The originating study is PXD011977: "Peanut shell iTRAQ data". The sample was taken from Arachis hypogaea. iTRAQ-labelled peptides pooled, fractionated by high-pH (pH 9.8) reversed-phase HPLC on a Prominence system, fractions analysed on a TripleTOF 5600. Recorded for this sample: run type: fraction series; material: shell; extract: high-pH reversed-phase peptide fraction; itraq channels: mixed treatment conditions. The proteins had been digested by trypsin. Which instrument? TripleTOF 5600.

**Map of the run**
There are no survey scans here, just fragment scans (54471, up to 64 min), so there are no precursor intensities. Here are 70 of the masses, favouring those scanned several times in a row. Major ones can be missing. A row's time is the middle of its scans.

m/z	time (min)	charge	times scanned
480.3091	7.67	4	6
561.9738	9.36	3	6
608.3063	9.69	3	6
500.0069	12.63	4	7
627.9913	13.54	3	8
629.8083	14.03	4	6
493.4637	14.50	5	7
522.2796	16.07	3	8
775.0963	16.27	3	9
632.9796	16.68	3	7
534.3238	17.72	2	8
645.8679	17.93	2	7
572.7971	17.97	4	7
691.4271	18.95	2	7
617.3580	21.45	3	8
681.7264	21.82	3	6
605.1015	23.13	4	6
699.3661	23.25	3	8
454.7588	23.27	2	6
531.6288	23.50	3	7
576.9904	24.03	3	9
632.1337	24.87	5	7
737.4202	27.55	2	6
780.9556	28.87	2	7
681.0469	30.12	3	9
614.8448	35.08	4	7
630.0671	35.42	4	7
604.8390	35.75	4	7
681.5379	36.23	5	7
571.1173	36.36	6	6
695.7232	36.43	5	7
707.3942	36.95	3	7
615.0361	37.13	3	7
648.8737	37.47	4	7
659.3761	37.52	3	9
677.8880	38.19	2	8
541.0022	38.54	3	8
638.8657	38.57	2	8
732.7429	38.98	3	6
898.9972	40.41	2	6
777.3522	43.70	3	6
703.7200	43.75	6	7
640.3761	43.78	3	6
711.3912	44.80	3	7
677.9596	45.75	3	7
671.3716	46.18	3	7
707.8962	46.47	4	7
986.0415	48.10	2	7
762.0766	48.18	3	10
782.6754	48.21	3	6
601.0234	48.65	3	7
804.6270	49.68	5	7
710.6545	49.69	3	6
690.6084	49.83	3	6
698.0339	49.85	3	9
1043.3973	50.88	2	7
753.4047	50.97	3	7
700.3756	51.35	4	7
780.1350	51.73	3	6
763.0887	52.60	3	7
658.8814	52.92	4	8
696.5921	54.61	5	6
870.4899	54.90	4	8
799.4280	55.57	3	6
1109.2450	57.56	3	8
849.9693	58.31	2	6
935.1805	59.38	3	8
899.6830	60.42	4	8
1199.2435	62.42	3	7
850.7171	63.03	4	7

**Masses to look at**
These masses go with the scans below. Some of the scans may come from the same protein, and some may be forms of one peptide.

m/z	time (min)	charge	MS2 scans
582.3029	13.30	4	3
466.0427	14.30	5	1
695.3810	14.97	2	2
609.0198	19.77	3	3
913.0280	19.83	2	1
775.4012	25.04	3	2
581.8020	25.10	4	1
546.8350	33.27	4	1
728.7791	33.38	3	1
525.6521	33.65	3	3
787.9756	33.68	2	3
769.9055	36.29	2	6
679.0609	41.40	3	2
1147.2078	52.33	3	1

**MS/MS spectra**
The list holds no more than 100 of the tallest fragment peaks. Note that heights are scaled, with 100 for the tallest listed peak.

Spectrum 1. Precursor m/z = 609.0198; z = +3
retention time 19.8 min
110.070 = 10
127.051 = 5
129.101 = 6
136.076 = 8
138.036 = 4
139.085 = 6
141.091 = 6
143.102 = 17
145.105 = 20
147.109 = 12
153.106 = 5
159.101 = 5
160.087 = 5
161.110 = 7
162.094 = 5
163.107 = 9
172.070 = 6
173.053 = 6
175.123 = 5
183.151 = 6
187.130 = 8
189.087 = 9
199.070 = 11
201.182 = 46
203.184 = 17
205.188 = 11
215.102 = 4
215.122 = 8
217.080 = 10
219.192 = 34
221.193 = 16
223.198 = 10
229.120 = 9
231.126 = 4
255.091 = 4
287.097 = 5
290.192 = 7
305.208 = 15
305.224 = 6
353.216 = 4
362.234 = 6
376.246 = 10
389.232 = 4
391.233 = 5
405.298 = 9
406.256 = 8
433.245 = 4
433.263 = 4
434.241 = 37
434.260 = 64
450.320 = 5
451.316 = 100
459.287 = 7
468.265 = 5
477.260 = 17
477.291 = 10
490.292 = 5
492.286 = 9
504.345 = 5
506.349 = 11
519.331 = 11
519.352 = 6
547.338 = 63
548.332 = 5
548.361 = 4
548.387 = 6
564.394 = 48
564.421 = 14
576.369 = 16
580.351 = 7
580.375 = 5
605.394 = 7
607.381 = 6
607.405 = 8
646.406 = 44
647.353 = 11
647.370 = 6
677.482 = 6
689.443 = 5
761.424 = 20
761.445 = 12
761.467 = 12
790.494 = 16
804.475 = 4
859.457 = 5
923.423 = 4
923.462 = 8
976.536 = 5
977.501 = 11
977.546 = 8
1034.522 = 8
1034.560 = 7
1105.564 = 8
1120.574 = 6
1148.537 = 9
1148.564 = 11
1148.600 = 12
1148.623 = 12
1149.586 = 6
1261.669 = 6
Peptide call: (+304.21)-ELVDTDGNLIK(+304.21), 0.99
Protein: Kunitz-type trypsin inhibitor (Ahy_B09g095435, A0A444XDS8)
Ion assignments: 287.097 = internal-DGN | 406.256 = a1 | 434.260 = b1 | 451.316 = y1 | 519.352 = a2 | 547.338 = b2 | 564.394 = y2 | 646.406 = b3 | 677.482 = y3 | 761.445 = b4 | 977.501 = b6 | 1034.522 = b7 | 1120.574 = a8 | 1148.564 = b8 | 1261.669 = b9

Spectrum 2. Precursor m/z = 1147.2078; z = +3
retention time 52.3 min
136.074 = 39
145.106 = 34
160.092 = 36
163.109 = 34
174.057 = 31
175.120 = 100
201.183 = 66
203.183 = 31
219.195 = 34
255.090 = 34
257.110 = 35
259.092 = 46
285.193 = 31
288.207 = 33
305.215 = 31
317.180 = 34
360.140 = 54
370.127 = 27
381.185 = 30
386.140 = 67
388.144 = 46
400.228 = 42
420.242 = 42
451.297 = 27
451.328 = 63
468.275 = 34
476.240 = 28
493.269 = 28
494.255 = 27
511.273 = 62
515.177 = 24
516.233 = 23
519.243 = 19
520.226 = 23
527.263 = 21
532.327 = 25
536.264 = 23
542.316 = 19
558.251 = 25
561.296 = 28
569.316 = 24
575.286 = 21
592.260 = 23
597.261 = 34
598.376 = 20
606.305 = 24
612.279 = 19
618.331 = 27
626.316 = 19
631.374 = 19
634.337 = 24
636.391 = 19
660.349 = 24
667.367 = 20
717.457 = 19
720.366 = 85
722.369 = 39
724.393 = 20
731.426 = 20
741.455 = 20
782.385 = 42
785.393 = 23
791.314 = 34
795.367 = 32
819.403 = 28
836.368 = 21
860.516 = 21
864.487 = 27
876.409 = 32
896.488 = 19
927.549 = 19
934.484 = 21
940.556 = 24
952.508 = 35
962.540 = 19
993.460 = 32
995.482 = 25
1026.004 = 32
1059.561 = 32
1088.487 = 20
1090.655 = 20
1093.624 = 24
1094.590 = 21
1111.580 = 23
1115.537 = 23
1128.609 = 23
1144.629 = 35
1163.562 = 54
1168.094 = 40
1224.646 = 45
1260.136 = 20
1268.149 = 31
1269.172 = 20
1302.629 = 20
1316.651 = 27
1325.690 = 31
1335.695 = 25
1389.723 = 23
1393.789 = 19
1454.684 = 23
Peptide call: (+42.01)-METEEENSLNAALIEAILREQEEEDQAHR, 0.60 / anything else, 0.40
Protein: Transmembrane protein (Ahy_B07g087629, A0A444YCL1), if the peptide is right
Ion assignments: 174.057 = b1 | 175.120 = y1 | 386.140 = b3-H2O | 493.269 = y4-H2O | 494.255 = y4-NH3 | 511.273 = y4 | 515.177 = b4-H2O | 626.316 = y5 | 1168.094 = y20²⁺ | 1224.646 = y21²⁺ | 1268.149 = y22²⁺ | 1316.651 = y23-NH3²⁺

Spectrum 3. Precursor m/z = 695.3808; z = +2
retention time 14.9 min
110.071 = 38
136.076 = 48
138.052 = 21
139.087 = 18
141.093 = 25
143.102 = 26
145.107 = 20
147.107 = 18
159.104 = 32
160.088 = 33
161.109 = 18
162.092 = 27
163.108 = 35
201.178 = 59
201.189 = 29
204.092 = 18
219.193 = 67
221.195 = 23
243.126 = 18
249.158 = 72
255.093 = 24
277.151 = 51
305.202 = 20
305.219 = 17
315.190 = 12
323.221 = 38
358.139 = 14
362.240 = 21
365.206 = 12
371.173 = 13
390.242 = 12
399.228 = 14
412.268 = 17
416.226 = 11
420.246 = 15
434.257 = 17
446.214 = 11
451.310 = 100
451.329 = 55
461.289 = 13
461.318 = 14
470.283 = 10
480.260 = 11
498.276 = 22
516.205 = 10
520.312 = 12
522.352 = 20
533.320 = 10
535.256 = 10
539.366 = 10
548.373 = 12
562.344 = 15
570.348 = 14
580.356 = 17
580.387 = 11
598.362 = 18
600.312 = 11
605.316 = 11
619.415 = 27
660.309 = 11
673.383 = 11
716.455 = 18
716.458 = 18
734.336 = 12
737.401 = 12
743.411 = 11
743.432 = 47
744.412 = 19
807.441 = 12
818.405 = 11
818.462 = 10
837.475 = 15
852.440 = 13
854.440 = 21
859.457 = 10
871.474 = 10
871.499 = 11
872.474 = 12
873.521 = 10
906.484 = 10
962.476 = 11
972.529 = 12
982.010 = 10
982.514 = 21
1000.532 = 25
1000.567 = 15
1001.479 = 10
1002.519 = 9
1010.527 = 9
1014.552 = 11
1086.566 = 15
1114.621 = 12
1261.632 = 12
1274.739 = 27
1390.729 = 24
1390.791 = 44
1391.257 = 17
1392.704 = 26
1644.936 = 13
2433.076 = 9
Peptide call: LYIEQYEK(+304.21), 0.99
Protein: phosphoglucomutase (alpha-D-glucose-1,6-bisphosphate-dependent) (Ahy_A05g022320, A0A444Z2W0)
Ion assignments: 136.076 = Y immonium | 249.158 = a2 | 277.151 = b2 | 362.240 = a3 | 390.242 = b3 | 451.310 = y1 | 562.344 = y2-H2O | 580.356 = y2 | 743.432 = y3 | 854.440 = y4-NH3 | 871.474 = y4 | 982.514 = y5-H2O | 1000.532 = y5

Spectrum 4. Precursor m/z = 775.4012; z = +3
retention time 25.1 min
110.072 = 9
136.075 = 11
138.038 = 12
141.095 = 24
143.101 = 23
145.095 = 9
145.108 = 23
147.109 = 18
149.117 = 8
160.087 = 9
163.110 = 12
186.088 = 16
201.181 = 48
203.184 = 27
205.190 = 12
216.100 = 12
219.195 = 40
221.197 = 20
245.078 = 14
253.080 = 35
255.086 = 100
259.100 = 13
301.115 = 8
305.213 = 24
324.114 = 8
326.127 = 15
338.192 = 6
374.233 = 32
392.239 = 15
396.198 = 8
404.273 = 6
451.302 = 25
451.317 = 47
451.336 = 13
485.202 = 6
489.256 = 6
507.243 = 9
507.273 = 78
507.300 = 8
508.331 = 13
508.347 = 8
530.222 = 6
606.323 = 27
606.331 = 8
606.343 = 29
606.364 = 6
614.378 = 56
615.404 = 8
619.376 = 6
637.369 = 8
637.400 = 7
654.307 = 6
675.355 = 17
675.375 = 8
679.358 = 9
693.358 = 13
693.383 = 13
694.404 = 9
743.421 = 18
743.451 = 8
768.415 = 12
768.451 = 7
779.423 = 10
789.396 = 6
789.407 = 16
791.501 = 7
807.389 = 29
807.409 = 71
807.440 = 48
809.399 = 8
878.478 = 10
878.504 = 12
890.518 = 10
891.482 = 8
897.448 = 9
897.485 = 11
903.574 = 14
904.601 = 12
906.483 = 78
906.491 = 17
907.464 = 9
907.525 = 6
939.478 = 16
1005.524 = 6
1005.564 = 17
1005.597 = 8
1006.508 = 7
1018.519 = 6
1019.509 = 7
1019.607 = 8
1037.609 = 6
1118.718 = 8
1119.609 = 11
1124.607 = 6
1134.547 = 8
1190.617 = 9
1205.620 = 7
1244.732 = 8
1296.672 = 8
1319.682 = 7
Peptide call: (+304.21)-SDVSNVVNADEFEYK(+304.21), 0.99
Protein: phosphoglucomutase (alpha-D-glucose-1,6-bisphosphate-dependent) (Ahy_A05g022320, A0A444Z2W0)
Ion assignments: 136.075 = Y immonium | 301.115 = internal-NAD | 305.213 = intact tag | 392.239 = b1 | 451.317 = y1 | 489.256 = b2-H2O | 507.273 = b2 | 606.343 = b3 | 614.378 = y2 | 675.355 = b4-H2O | 693.383 = b4 | 743.421 = y3 | 779.423 = a5 | 789.407 = b5-H2O | 807.409 = b5 | 906.483 = b6 | 1005.564 = b7 | 1119.609 = b8 | 1134.547 = y6 | 1190.617 = b9 | 1205.620 = y7

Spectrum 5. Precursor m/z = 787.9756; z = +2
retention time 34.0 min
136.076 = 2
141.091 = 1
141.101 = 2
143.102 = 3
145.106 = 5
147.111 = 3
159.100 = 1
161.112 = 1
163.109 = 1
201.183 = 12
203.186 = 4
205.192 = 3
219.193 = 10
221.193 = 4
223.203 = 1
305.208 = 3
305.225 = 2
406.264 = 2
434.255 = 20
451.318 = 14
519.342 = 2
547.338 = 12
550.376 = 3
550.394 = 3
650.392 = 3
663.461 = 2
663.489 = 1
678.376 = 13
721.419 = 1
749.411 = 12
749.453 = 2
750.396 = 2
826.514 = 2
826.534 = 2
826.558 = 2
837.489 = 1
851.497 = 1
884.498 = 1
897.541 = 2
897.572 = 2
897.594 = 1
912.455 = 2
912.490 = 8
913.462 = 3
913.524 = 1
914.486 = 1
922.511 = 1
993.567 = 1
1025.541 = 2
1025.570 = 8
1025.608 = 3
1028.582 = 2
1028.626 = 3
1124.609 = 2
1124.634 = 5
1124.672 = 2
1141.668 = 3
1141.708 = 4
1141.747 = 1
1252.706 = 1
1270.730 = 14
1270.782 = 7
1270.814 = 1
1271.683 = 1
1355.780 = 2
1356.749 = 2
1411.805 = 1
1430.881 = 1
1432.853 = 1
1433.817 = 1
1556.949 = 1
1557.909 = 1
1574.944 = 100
Peptide call: (+304.21)-ELMAYLVK(+304.21), 0.99
Protein: phosphoglucomutase (alpha-D-glucose-1,6-bisphosphate-dependent) (Ahy_A05g022320, A0A444Z2W0)
Ion assignments: 136.076 = Y immonium | 406.264 = a1 | 434.255 = b1 | 451.318 = y1 | 519.342 = a2 | 547.338 = b2 | 550.394 = y2 | 650.392 = a3 | 663.461 = y3 | 678.376 = b3 | 721.419 = a4 | 749.411 = b4 | 826.534 = y4 | 897.572 = y5 | 912.490 = b5 | 1025.570 = b6 | 1028.626 = y6 | 1124.634 = b7 | 1124.672 = y7-NH3 | 1141.708 = y7 | 1574.944 = precursor

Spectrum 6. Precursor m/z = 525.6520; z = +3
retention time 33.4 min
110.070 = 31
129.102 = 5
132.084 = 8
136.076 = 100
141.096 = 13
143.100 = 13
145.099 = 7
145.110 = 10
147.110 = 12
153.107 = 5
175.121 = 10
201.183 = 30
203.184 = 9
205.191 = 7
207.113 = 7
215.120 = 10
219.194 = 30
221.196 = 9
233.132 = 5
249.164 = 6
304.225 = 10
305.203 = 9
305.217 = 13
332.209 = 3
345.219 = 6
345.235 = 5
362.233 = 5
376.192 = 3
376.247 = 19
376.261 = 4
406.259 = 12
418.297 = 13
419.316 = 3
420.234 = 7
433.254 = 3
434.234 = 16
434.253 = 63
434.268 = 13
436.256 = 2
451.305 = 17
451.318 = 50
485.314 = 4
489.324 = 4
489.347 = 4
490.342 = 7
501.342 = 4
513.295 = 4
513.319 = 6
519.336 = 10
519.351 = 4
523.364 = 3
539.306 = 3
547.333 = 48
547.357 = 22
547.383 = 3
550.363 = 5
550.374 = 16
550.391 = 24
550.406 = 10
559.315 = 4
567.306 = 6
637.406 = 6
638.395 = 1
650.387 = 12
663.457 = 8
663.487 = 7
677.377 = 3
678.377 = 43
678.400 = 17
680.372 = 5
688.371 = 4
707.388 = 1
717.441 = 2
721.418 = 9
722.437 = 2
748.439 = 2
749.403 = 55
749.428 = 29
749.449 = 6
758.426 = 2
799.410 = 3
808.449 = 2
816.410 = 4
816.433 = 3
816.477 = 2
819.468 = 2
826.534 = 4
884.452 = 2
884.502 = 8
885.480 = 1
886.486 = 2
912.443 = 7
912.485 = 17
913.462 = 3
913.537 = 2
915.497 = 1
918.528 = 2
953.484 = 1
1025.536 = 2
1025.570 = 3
The same neutral mass as scan 5, at another charge. Recurring here: that scan's b3, b4, b5, b6, y1, y2, y3 and y4.
Peptide call: (+304.21)-ELMAYLVK(+304.21), 0.99
Protein: phosphoglucomutase (alpha-D-glucose-1,6-bisphosphate-dependent) (Ahy_A05g022320, A0A444Z2W0)
Ion assignments: 136.076 = Y immonium | 406.259 = a1 | 434.253 = b1 | 451.318 = y1 | 519.351 = a2 | 547.333 = b2 | 550.391 = y2 | 650.387 = a3 | 663.457 = y3 | 678.377 = b3 | 721.418 = a4 | 749.428 = b4 | 826.534 = y4 | 912.485 = b5 | 1025.570 = b6

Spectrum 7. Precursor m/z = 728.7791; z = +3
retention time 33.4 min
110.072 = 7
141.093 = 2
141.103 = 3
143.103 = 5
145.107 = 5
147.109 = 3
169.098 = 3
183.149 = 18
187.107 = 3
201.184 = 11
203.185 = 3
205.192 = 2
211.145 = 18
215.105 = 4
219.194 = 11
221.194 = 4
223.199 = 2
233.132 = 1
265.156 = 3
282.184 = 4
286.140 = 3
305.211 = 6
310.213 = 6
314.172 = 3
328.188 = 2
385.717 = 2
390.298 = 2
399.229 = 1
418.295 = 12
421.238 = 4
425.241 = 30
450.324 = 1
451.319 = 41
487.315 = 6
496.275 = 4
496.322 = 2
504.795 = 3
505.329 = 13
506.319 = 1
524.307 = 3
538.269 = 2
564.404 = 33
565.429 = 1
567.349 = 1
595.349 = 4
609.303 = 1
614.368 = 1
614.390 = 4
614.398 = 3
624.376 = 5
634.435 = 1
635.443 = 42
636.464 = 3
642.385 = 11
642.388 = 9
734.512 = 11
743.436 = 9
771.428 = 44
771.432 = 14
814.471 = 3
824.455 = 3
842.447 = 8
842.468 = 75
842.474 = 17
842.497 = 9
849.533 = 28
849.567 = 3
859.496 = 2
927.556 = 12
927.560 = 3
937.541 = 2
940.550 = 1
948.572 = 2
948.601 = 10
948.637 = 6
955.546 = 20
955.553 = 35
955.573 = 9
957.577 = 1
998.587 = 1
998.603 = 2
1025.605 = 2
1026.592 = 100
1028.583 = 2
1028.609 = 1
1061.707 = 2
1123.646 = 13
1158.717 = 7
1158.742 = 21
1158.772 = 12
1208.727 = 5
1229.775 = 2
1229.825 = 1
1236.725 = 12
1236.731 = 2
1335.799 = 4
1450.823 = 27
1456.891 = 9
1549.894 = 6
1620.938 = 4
Peptide call: (+304.21)-LSHEALAPLVDVALK(+304.21), 0.99
Protein: phosphoglucomutase (alpha-D-glucose-1,6-bisphosphate-dependent) (Ahy_A05g022320, A0A444Z2W0)
Ion assignments: 110.072 = H immonium | 141.103 = internal-AP-CO | 169.098 = internal-AP | 183.149 = internal-PL-CO | 187.107 = internal-VD-CO | 211.145 = internal-PL | 215.105 = internal-VD | 282.184 = internal-LAP | 286.140 = internal-DVA | 305.211 = intact tag | 310.213 = internal-PLV | 314.172 = internal-EAL | 328.188 = internal-LVD | 390.298 = a1 | 418.295 = b1 | 425.241 = internal-PLVD | 451.319 = y1 | 487.315 = b2-H2O | 504.795 = b7-H2O²⁺ | 505.329 = b2 | 524.307 = internal-PLVDV | 564.404 = y2 | 595.349 = internal-PLVDVA | 614.390 = a3 | 624.376 = b3-H2O | 635.443 = y3 | 642.388 = b3 | 734.512 = y4 | 743.436 = a4 | 771.432 = b4 | 814.471 = a5 | 824.455 = b5-H2O | 842.468 = b5 | 849.533 = y5 | 927.560 = a6 | 937.541 = b6-H2O | 948.601 = y6 | 955.553 = b6 | 1026.592 = b7 | 1123.646 = b8 | 1158.742 = y8 | 1208.727 = a9 | 1229.775 = y9 | 1236.725 = b9 | 1335.799 = b10 | 1450.823 = b11 | 1549.894 = b12 | 1620.938 = b13

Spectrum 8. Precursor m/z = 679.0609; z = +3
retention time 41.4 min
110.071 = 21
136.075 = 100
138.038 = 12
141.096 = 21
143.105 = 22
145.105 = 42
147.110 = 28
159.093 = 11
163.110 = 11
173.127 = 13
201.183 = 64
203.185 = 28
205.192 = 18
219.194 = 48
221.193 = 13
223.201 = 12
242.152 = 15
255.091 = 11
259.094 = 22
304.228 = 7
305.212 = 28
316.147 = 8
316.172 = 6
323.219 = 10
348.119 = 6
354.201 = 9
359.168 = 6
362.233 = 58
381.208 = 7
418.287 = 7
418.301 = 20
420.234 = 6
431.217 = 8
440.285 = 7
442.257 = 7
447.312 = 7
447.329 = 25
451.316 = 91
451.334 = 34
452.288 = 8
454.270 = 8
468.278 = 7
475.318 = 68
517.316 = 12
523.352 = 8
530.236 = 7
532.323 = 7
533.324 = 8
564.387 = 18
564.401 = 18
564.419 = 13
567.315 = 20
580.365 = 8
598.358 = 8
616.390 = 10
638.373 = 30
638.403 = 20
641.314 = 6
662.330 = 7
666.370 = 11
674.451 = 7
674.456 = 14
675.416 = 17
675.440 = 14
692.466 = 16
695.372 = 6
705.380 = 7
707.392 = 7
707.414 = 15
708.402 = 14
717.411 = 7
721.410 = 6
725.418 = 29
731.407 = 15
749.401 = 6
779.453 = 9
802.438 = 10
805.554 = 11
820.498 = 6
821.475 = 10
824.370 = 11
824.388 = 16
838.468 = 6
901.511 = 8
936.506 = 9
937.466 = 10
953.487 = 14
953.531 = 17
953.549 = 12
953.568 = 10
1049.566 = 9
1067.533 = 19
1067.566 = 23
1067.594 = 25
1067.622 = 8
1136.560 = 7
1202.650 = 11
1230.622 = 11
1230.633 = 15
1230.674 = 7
Peptide call: (+304.21)-GIYSLN(+0.98)NYLQIK(+304.21), 0.90 / (+304.21)-GIYSLNN(+0.98)YLQIK(+304.21), 0.05
Protein: aldehyde dehydrogenase (NAD(+)) (Ahy_B01g054897, A0A445AUI1)
Ion assignments, taking the likeliest candidate: 136.075 = Y immonium | 305.212 = intact tag | 362.233 = b1 | 447.329 = a2 | 451.316 = y1 | 475.318 = b2 | 533.324 = y6-NH3²⁺ | 564.401 = y2 | 638.373 = b3 | 674.451 = y3-H2O | 675.440 = y3-NH3 | 692.466 = y3 | 707.414 = b4-H2O | 725.418 = b4 | 805.554 = y4 | 820.498 = b5-H2O | 936.506 = b6-NH3 | 953.531 = b6 | 1049.566 = b7-H2O | 1067.566 = b7 | 1230.633 = b8

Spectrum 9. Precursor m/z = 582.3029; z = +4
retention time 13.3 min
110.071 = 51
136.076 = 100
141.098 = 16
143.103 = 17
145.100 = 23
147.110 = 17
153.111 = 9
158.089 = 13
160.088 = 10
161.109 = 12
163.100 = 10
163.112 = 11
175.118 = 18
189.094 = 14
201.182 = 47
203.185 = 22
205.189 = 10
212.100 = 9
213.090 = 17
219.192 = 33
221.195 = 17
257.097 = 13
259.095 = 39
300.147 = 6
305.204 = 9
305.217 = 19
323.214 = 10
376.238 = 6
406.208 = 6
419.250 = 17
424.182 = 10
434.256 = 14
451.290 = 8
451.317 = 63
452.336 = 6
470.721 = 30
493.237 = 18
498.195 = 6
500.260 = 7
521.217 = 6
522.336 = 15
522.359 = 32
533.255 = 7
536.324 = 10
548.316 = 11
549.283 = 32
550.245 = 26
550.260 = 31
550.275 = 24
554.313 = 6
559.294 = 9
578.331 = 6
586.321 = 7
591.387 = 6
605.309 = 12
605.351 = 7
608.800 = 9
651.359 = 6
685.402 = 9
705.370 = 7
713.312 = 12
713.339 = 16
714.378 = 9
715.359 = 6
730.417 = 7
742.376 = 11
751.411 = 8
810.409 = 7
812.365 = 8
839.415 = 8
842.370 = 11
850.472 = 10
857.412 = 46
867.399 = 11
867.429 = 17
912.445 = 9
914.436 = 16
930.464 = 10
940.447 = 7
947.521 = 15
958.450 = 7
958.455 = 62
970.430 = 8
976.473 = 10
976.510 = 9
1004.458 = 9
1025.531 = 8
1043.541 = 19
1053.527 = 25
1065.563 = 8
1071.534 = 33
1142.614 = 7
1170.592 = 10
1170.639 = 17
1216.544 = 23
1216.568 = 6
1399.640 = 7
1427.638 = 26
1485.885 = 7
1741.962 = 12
Peptide call: (+304.21)-EDFGGGHPDPNLTYAK(+304.21), 0.99
Protein: phosphoglucomutase (alpha-D-glucose-1,6-bisphosphate-dependent) (Ahy_A05g022320, A0A444Z2W0)
Ion assignments: 110.071 = H immonium | 136.076 = Y immonium | 424.182 = internal-PDPN | 434.256 = b1 | 451.317 = y1 | 522.359 = y2 | 549.283 = b2 | 810.409 = b5 | 839.415 = a6 | 867.429 = b6 | 1004.458 = b7 | 1216.544 = b9 | 1427.638 = b11
Probable second peptide in the scan: (+304.21)-NEGHDTIVLAGAEYGSGSSR, 4+, precursor 581.79. Ions: 175.118 = y1 | 406.208 = y4 | 493.237 = y5 | 550.260 = y6 | 742.376 = b4 | 842.370 = y8 | 857.412 = b5 | 958.455 = b6 | 970.430 = y10 | 1071.534 = b7

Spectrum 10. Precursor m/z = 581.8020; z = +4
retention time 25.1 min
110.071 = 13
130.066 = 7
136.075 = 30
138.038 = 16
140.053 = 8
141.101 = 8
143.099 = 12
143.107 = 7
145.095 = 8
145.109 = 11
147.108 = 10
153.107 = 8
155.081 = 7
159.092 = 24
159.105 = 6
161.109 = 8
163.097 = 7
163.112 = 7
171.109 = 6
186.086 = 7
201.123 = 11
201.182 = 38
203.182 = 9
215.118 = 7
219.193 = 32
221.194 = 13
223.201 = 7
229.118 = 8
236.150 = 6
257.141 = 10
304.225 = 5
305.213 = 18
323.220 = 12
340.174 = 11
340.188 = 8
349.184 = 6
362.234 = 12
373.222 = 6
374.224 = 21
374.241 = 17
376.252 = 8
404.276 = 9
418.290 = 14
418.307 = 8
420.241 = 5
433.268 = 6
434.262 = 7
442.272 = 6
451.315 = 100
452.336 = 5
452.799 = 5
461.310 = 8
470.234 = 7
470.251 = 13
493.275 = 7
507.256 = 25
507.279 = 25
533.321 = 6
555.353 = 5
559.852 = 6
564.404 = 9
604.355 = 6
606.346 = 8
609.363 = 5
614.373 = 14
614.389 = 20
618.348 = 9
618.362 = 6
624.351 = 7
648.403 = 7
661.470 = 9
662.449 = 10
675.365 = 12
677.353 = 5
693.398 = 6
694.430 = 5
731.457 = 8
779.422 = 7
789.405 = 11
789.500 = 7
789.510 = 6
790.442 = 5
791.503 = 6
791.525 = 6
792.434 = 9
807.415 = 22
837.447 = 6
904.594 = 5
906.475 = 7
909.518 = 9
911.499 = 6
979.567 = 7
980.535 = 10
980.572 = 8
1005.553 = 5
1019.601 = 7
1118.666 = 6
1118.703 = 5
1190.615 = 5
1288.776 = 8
The same neutral mass as scan 4, in a different charge state and at about the same time. Shared peaks include scan 4's b2, b3, b5, b6, b7, b9, y1 and y2.
Peptide call: (+304.21)-SDVSNVVNADEFEYK(+304.21), 0.99
Protein: phosphoglucomutase (alpha-D-glucose-1,6-bisphosphate-dependent) (Ahy_A05g022320, A0A444Z2W0)
Ion assignments: 136.075 = Y immonium | 305.213 = intact tag | 451.315 = y1 | 507.279 = b2 | 606.346 = b3 | 614.389 = y2 | 675.365 = b4-H2O | 779.422 = a5 | 789.405 = b5-H2O | 807.415 = b5 | 906.475 = b6 | 1005.553 = b7 | 1190.615 = b9

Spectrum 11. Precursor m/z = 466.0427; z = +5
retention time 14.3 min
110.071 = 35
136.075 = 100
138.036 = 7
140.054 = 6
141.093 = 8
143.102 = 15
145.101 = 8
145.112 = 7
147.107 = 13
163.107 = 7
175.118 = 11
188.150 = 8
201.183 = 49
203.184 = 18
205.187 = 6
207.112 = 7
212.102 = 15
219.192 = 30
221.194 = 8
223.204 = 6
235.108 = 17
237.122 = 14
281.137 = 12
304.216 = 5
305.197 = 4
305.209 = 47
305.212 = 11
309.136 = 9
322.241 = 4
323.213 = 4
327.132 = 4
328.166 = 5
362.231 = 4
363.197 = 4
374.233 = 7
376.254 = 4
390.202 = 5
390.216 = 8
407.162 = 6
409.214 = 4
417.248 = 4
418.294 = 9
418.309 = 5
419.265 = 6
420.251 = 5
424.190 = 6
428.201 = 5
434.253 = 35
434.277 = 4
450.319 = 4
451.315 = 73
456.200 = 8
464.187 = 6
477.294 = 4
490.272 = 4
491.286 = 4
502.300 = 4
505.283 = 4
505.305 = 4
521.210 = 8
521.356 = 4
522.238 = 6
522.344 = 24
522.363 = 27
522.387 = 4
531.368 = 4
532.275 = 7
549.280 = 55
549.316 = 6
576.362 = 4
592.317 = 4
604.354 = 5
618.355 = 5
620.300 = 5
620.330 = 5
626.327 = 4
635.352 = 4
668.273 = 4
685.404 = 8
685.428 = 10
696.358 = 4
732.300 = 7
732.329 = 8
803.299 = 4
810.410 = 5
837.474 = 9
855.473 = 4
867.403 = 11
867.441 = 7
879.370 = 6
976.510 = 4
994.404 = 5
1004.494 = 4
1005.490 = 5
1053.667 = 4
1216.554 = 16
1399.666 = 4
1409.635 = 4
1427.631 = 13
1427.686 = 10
Same neutral mass as scan 9, in a different charge state. Shared peaks include that scan's b1, b2, b9, b11, y1 and y2.
Peptide call: (+304.21)-EDFGGGHPDPNLTYAK(+304.21), 0.99
Protein: phosphoglucomutase (alpha-D-glucose-1,6-bisphosphate-dependent) (Ahy_A05g022320, A0A444Z2W0)
Ion assignments: 110.071 = H immonium | 136.075 = Y immonium | 305.212 = intact tag | 327.132 = internal-DPN | 434.253 = b1 | 451.315 = y1 | 522.363 = y2 | 549.280 = b2 | 685.428 = y3 | 696.358 = b3 | 867.403 = b6 | 1004.494 = b7 | 1216.554 = b9 | 1409.635 = b11-H2O | 1427.631 = b11

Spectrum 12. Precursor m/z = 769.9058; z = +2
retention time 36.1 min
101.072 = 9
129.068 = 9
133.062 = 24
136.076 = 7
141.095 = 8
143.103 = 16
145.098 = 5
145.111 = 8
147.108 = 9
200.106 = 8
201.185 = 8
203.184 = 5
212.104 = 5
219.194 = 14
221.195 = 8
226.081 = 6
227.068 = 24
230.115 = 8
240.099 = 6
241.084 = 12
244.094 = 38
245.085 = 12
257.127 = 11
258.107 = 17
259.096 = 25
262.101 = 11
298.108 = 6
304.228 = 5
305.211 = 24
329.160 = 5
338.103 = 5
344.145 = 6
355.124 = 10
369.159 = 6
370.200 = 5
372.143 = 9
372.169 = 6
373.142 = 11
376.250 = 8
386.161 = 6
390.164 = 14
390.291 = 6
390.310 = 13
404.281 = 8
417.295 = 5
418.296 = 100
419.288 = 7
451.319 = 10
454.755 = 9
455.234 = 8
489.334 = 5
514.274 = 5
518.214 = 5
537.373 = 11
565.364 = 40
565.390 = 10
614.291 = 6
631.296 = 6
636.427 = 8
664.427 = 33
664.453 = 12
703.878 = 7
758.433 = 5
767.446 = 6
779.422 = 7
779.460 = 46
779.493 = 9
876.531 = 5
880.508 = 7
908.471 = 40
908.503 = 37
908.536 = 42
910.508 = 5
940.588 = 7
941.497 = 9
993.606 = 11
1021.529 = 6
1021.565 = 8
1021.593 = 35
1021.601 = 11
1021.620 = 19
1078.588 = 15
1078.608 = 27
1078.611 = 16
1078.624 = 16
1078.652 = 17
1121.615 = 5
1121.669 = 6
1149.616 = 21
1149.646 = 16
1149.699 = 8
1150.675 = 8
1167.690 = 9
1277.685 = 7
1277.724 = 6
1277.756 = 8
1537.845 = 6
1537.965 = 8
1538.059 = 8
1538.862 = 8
Peptide call: (+304.21)-IFVDELGAQEN, 0.99
Protein: phosphoglucomutase (alpha-D-glucose-1,6-bisphosphate-dependent) (Ahy_A05g022320, A0A444Z2W0)
Ion assignments: 101.072 = Q immonium | 133.062 = y1 | 244.094 = y2-H2O | 262.101 = y2 | 305.211 = intact tag | 344.145 = internal-VDE | 373.142 = y3-NH3 | 390.164 = y3 | 418.296 = b1 | 518.214 = y5 | 537.373 = a2 | 565.364 = b2 | 631.296 = y6 | 636.427 = a3 | 664.427 = b3 | 779.460 = b4 | 880.508 = a5 | 908.503 = b5 | 1021.593 = b6 | 1078.608 = b7 | 1149.646 = b8 | 1277.685 = b9

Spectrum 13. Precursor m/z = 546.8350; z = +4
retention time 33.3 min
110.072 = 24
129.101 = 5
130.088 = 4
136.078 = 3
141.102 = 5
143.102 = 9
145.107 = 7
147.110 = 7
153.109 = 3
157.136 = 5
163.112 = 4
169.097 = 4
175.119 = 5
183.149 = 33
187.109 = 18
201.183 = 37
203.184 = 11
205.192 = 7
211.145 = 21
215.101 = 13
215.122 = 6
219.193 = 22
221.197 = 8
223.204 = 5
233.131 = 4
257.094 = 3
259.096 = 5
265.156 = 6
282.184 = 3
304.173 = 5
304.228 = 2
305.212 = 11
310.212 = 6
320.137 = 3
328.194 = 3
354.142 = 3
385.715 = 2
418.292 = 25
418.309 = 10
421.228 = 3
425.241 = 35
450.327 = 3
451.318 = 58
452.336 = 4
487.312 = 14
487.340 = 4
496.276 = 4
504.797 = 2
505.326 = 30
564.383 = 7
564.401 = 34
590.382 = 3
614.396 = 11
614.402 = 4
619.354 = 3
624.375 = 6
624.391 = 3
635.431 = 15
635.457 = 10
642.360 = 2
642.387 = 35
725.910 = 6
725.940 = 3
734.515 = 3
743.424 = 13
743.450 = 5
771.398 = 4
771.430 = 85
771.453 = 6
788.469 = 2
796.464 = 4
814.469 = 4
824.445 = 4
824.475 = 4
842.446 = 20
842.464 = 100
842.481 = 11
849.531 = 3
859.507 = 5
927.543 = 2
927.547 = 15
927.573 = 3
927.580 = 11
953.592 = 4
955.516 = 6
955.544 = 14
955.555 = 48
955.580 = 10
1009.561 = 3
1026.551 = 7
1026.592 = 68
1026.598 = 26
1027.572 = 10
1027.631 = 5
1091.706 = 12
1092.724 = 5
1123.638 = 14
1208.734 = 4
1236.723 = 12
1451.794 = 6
Same neutral mass as scan 7, at another charge and at about the same time. Recurring here: scan 7's b7, b8, b9, y1, y2, y3, y4 and y5.
Peptide call: (+304.21)-LSHEALAPLVDVALK(+304.21), 0.99
Protein: phosphoglucomutase (alpha-D-glucose-1,6-bisphosphate-dependent) (Ahy_A05g022320, A0A444Z2W0)
Ion assignments: 110.072 = H immonium | 141.102 = internal-AP-CO | 169.097 = internal-AP | 183.149 = internal-PL-CO | 187.109 = internal-VD-CO | 211.145 = internal-PL | 215.101 = internal-VD | 305.212 = intact tag | 310.212 = internal-PLV | 354.142 = internal-SHE | 418.292 = b1 | 425.241 = internal-PLVD | 451.318 = y1 | 487.312 = b2-H2O | 504.797 = b7-H2O²⁺ | 505.326 = b2 | 564.401 = y2 | 614.396 = a3 | 624.375 = b3-H2O | 635.431 = y3 | 642.387 = b3 | 725.910 = b11²⁺ | 734.515 = y4 | 771.430 = b4 | 814.469 = a5 | 824.445 = b5-H2O | 842.464 = b5 | 849.531 = y5 | 955.555 = b6 | 1026.592 = b7 | 1123.638 = b8 | 1208.734 = a9 | 1236.723 = b9

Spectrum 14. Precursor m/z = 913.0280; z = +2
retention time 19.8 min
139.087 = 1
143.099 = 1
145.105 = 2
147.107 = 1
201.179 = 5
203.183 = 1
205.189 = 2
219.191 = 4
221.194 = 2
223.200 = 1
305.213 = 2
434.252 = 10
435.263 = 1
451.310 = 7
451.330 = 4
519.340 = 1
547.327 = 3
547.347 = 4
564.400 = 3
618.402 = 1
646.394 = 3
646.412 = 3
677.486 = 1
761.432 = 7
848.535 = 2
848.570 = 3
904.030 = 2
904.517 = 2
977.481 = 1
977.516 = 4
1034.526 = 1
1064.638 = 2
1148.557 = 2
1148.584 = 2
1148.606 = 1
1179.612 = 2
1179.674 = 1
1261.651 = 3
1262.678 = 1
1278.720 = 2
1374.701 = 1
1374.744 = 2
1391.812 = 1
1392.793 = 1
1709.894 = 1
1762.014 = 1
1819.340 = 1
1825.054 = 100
The same neutral mass as scan 1, at another charge and at about the same time. The peaks in common include that scan's b4, b6, b7, b8, b9, y1, y2 and y3.
Peptide call: (+304.21)-ELVDTDGNLIK(+304.21), 0.99
Protein: Kunitz-type trypsin inhibitor (Ahy_B09g095435, A0A444XDS8)
Ion assignments: 305.213 = intact tag | 434.252 = b1 | 451.310 = y1 | 519.340 = a2 | 547.347 = b2 | 564.400 = y2 | 618.402 = a3 | 646.412 = b3 | 677.486 = y3 | 761.432 = b4 | 848.535 = y5 | 904.030 = precursor-H2O²⁺ | 904.517 = precursor-NH3²⁺ | 977.516 = b6 | 1034.526 = b7 | 1064.638 = y7 | 1148.584 = b8 | 1179.674 = y8 | 1261.651 = b9 | 1278.720 = y9 | 1374.744 = b10 | 1391.812 = y10 | 1825.054 = precursor

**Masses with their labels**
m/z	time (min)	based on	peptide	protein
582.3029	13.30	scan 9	(+304.21)-EDFGGGHPDPNLTYAK(+304.21)	phosphoglucomutase (alpha-D-glucose-1,6-bisphosphate-dependent) (A0A444Z2W0)
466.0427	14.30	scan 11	(+304.21)-EDFGGGHPDPNLTYAK(+304.21)	phosphoglucomutase (alpha-D-glucose-1,6-bisphosphate-dependent) (A0A444Z2W0)
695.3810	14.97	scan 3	LYIEQYEK(+304.21)	phosphoglucomutase (alpha-D-glucose-1,6-bisphosphate-dependent) (A0A444Z2W0)
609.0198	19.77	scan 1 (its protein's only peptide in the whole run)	(+304.21)-ELVDTDGNLIK(+304.21)	Kunitz-type trypsin inhibitor (A0A444XDS8) (rests on one peptide)
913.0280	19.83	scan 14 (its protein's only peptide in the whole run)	(+304.21)-ELVDTDGNLIK(+304.21)	Kunitz-type trypsin inhibitor (A0A444XDS8) (rests on one peptide)
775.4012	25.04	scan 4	(+304.21)-SDVSNVVNADEFEYK(+304.21)	phosphoglucomutase (alpha-D-glucose-1,6-bisphosphate-dependent) (A0A444Z2W0)
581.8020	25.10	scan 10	(+304.21)-SDVSNVVNADEFEYK(+304.21)	phosphoglucomutase (alpha-D-glucose-1,6-bisphosphate-dependent) (A0A444Z2W0)
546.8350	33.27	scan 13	(+304.21)-LSHEALAPLVDVALK(+304.21)	phosphoglucomutase (alpha-D-glucose-1,6-bisphosphate-dependent) (A0A444Z2W0)
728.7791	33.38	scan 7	(+304.21)-LSHEALAPLVDVALK(+304.21)	phosphoglucomutase (alpha-D-glucose-1,6-bisphosphate-dependent) (A0A444Z2W0)
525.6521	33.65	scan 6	(+304.21)-ELMAYLVK(+304.21)	phosphoglucomutase (alpha-D-glucose-1,6-bisphosphate-dependent) (A0A444Z2W0)
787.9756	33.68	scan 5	(+304.21)-ELMAYLVK(+304.21)	phosphoglucomutase (alpha-D-glucose-1,6-bisphosphate-dependent) (A0A444Z2W0)
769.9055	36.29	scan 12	(+304.21)-IFVDELGAQEN	phosphoglucomutase (alpha-D-glucose-1,6-bisphosphate-dependent) (A0A444Z2W0)
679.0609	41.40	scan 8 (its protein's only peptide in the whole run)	(+304.21)-GIYSLN(+0.98)NYLQIK(+304.21) (site uncertain)	aldehyde dehydrogenase (NAD(+)) (A0A445AUI1) (rests on one peptide)
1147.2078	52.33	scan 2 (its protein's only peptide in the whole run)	(+42.01)-METEEENSLNAALIEAILREQEEEDQAHR (uncertain)	Transmembrane protein (A0A444YCL1), if the peptide is right (rests on one peptide)

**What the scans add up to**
- Scans 3, 4, 5, 6, 7, 9, 10, 11, 12 and 13: 6 peptides of phosphoglucomutase (alpha-D-glucose-1,6-bisphosphate-dependent) (Ahy_A05g022320, A0A444Z2W0). These scans cover residues 241-251, 260-275, 459-466, 483-497, 536-543 and 551-565 of its 582 residues.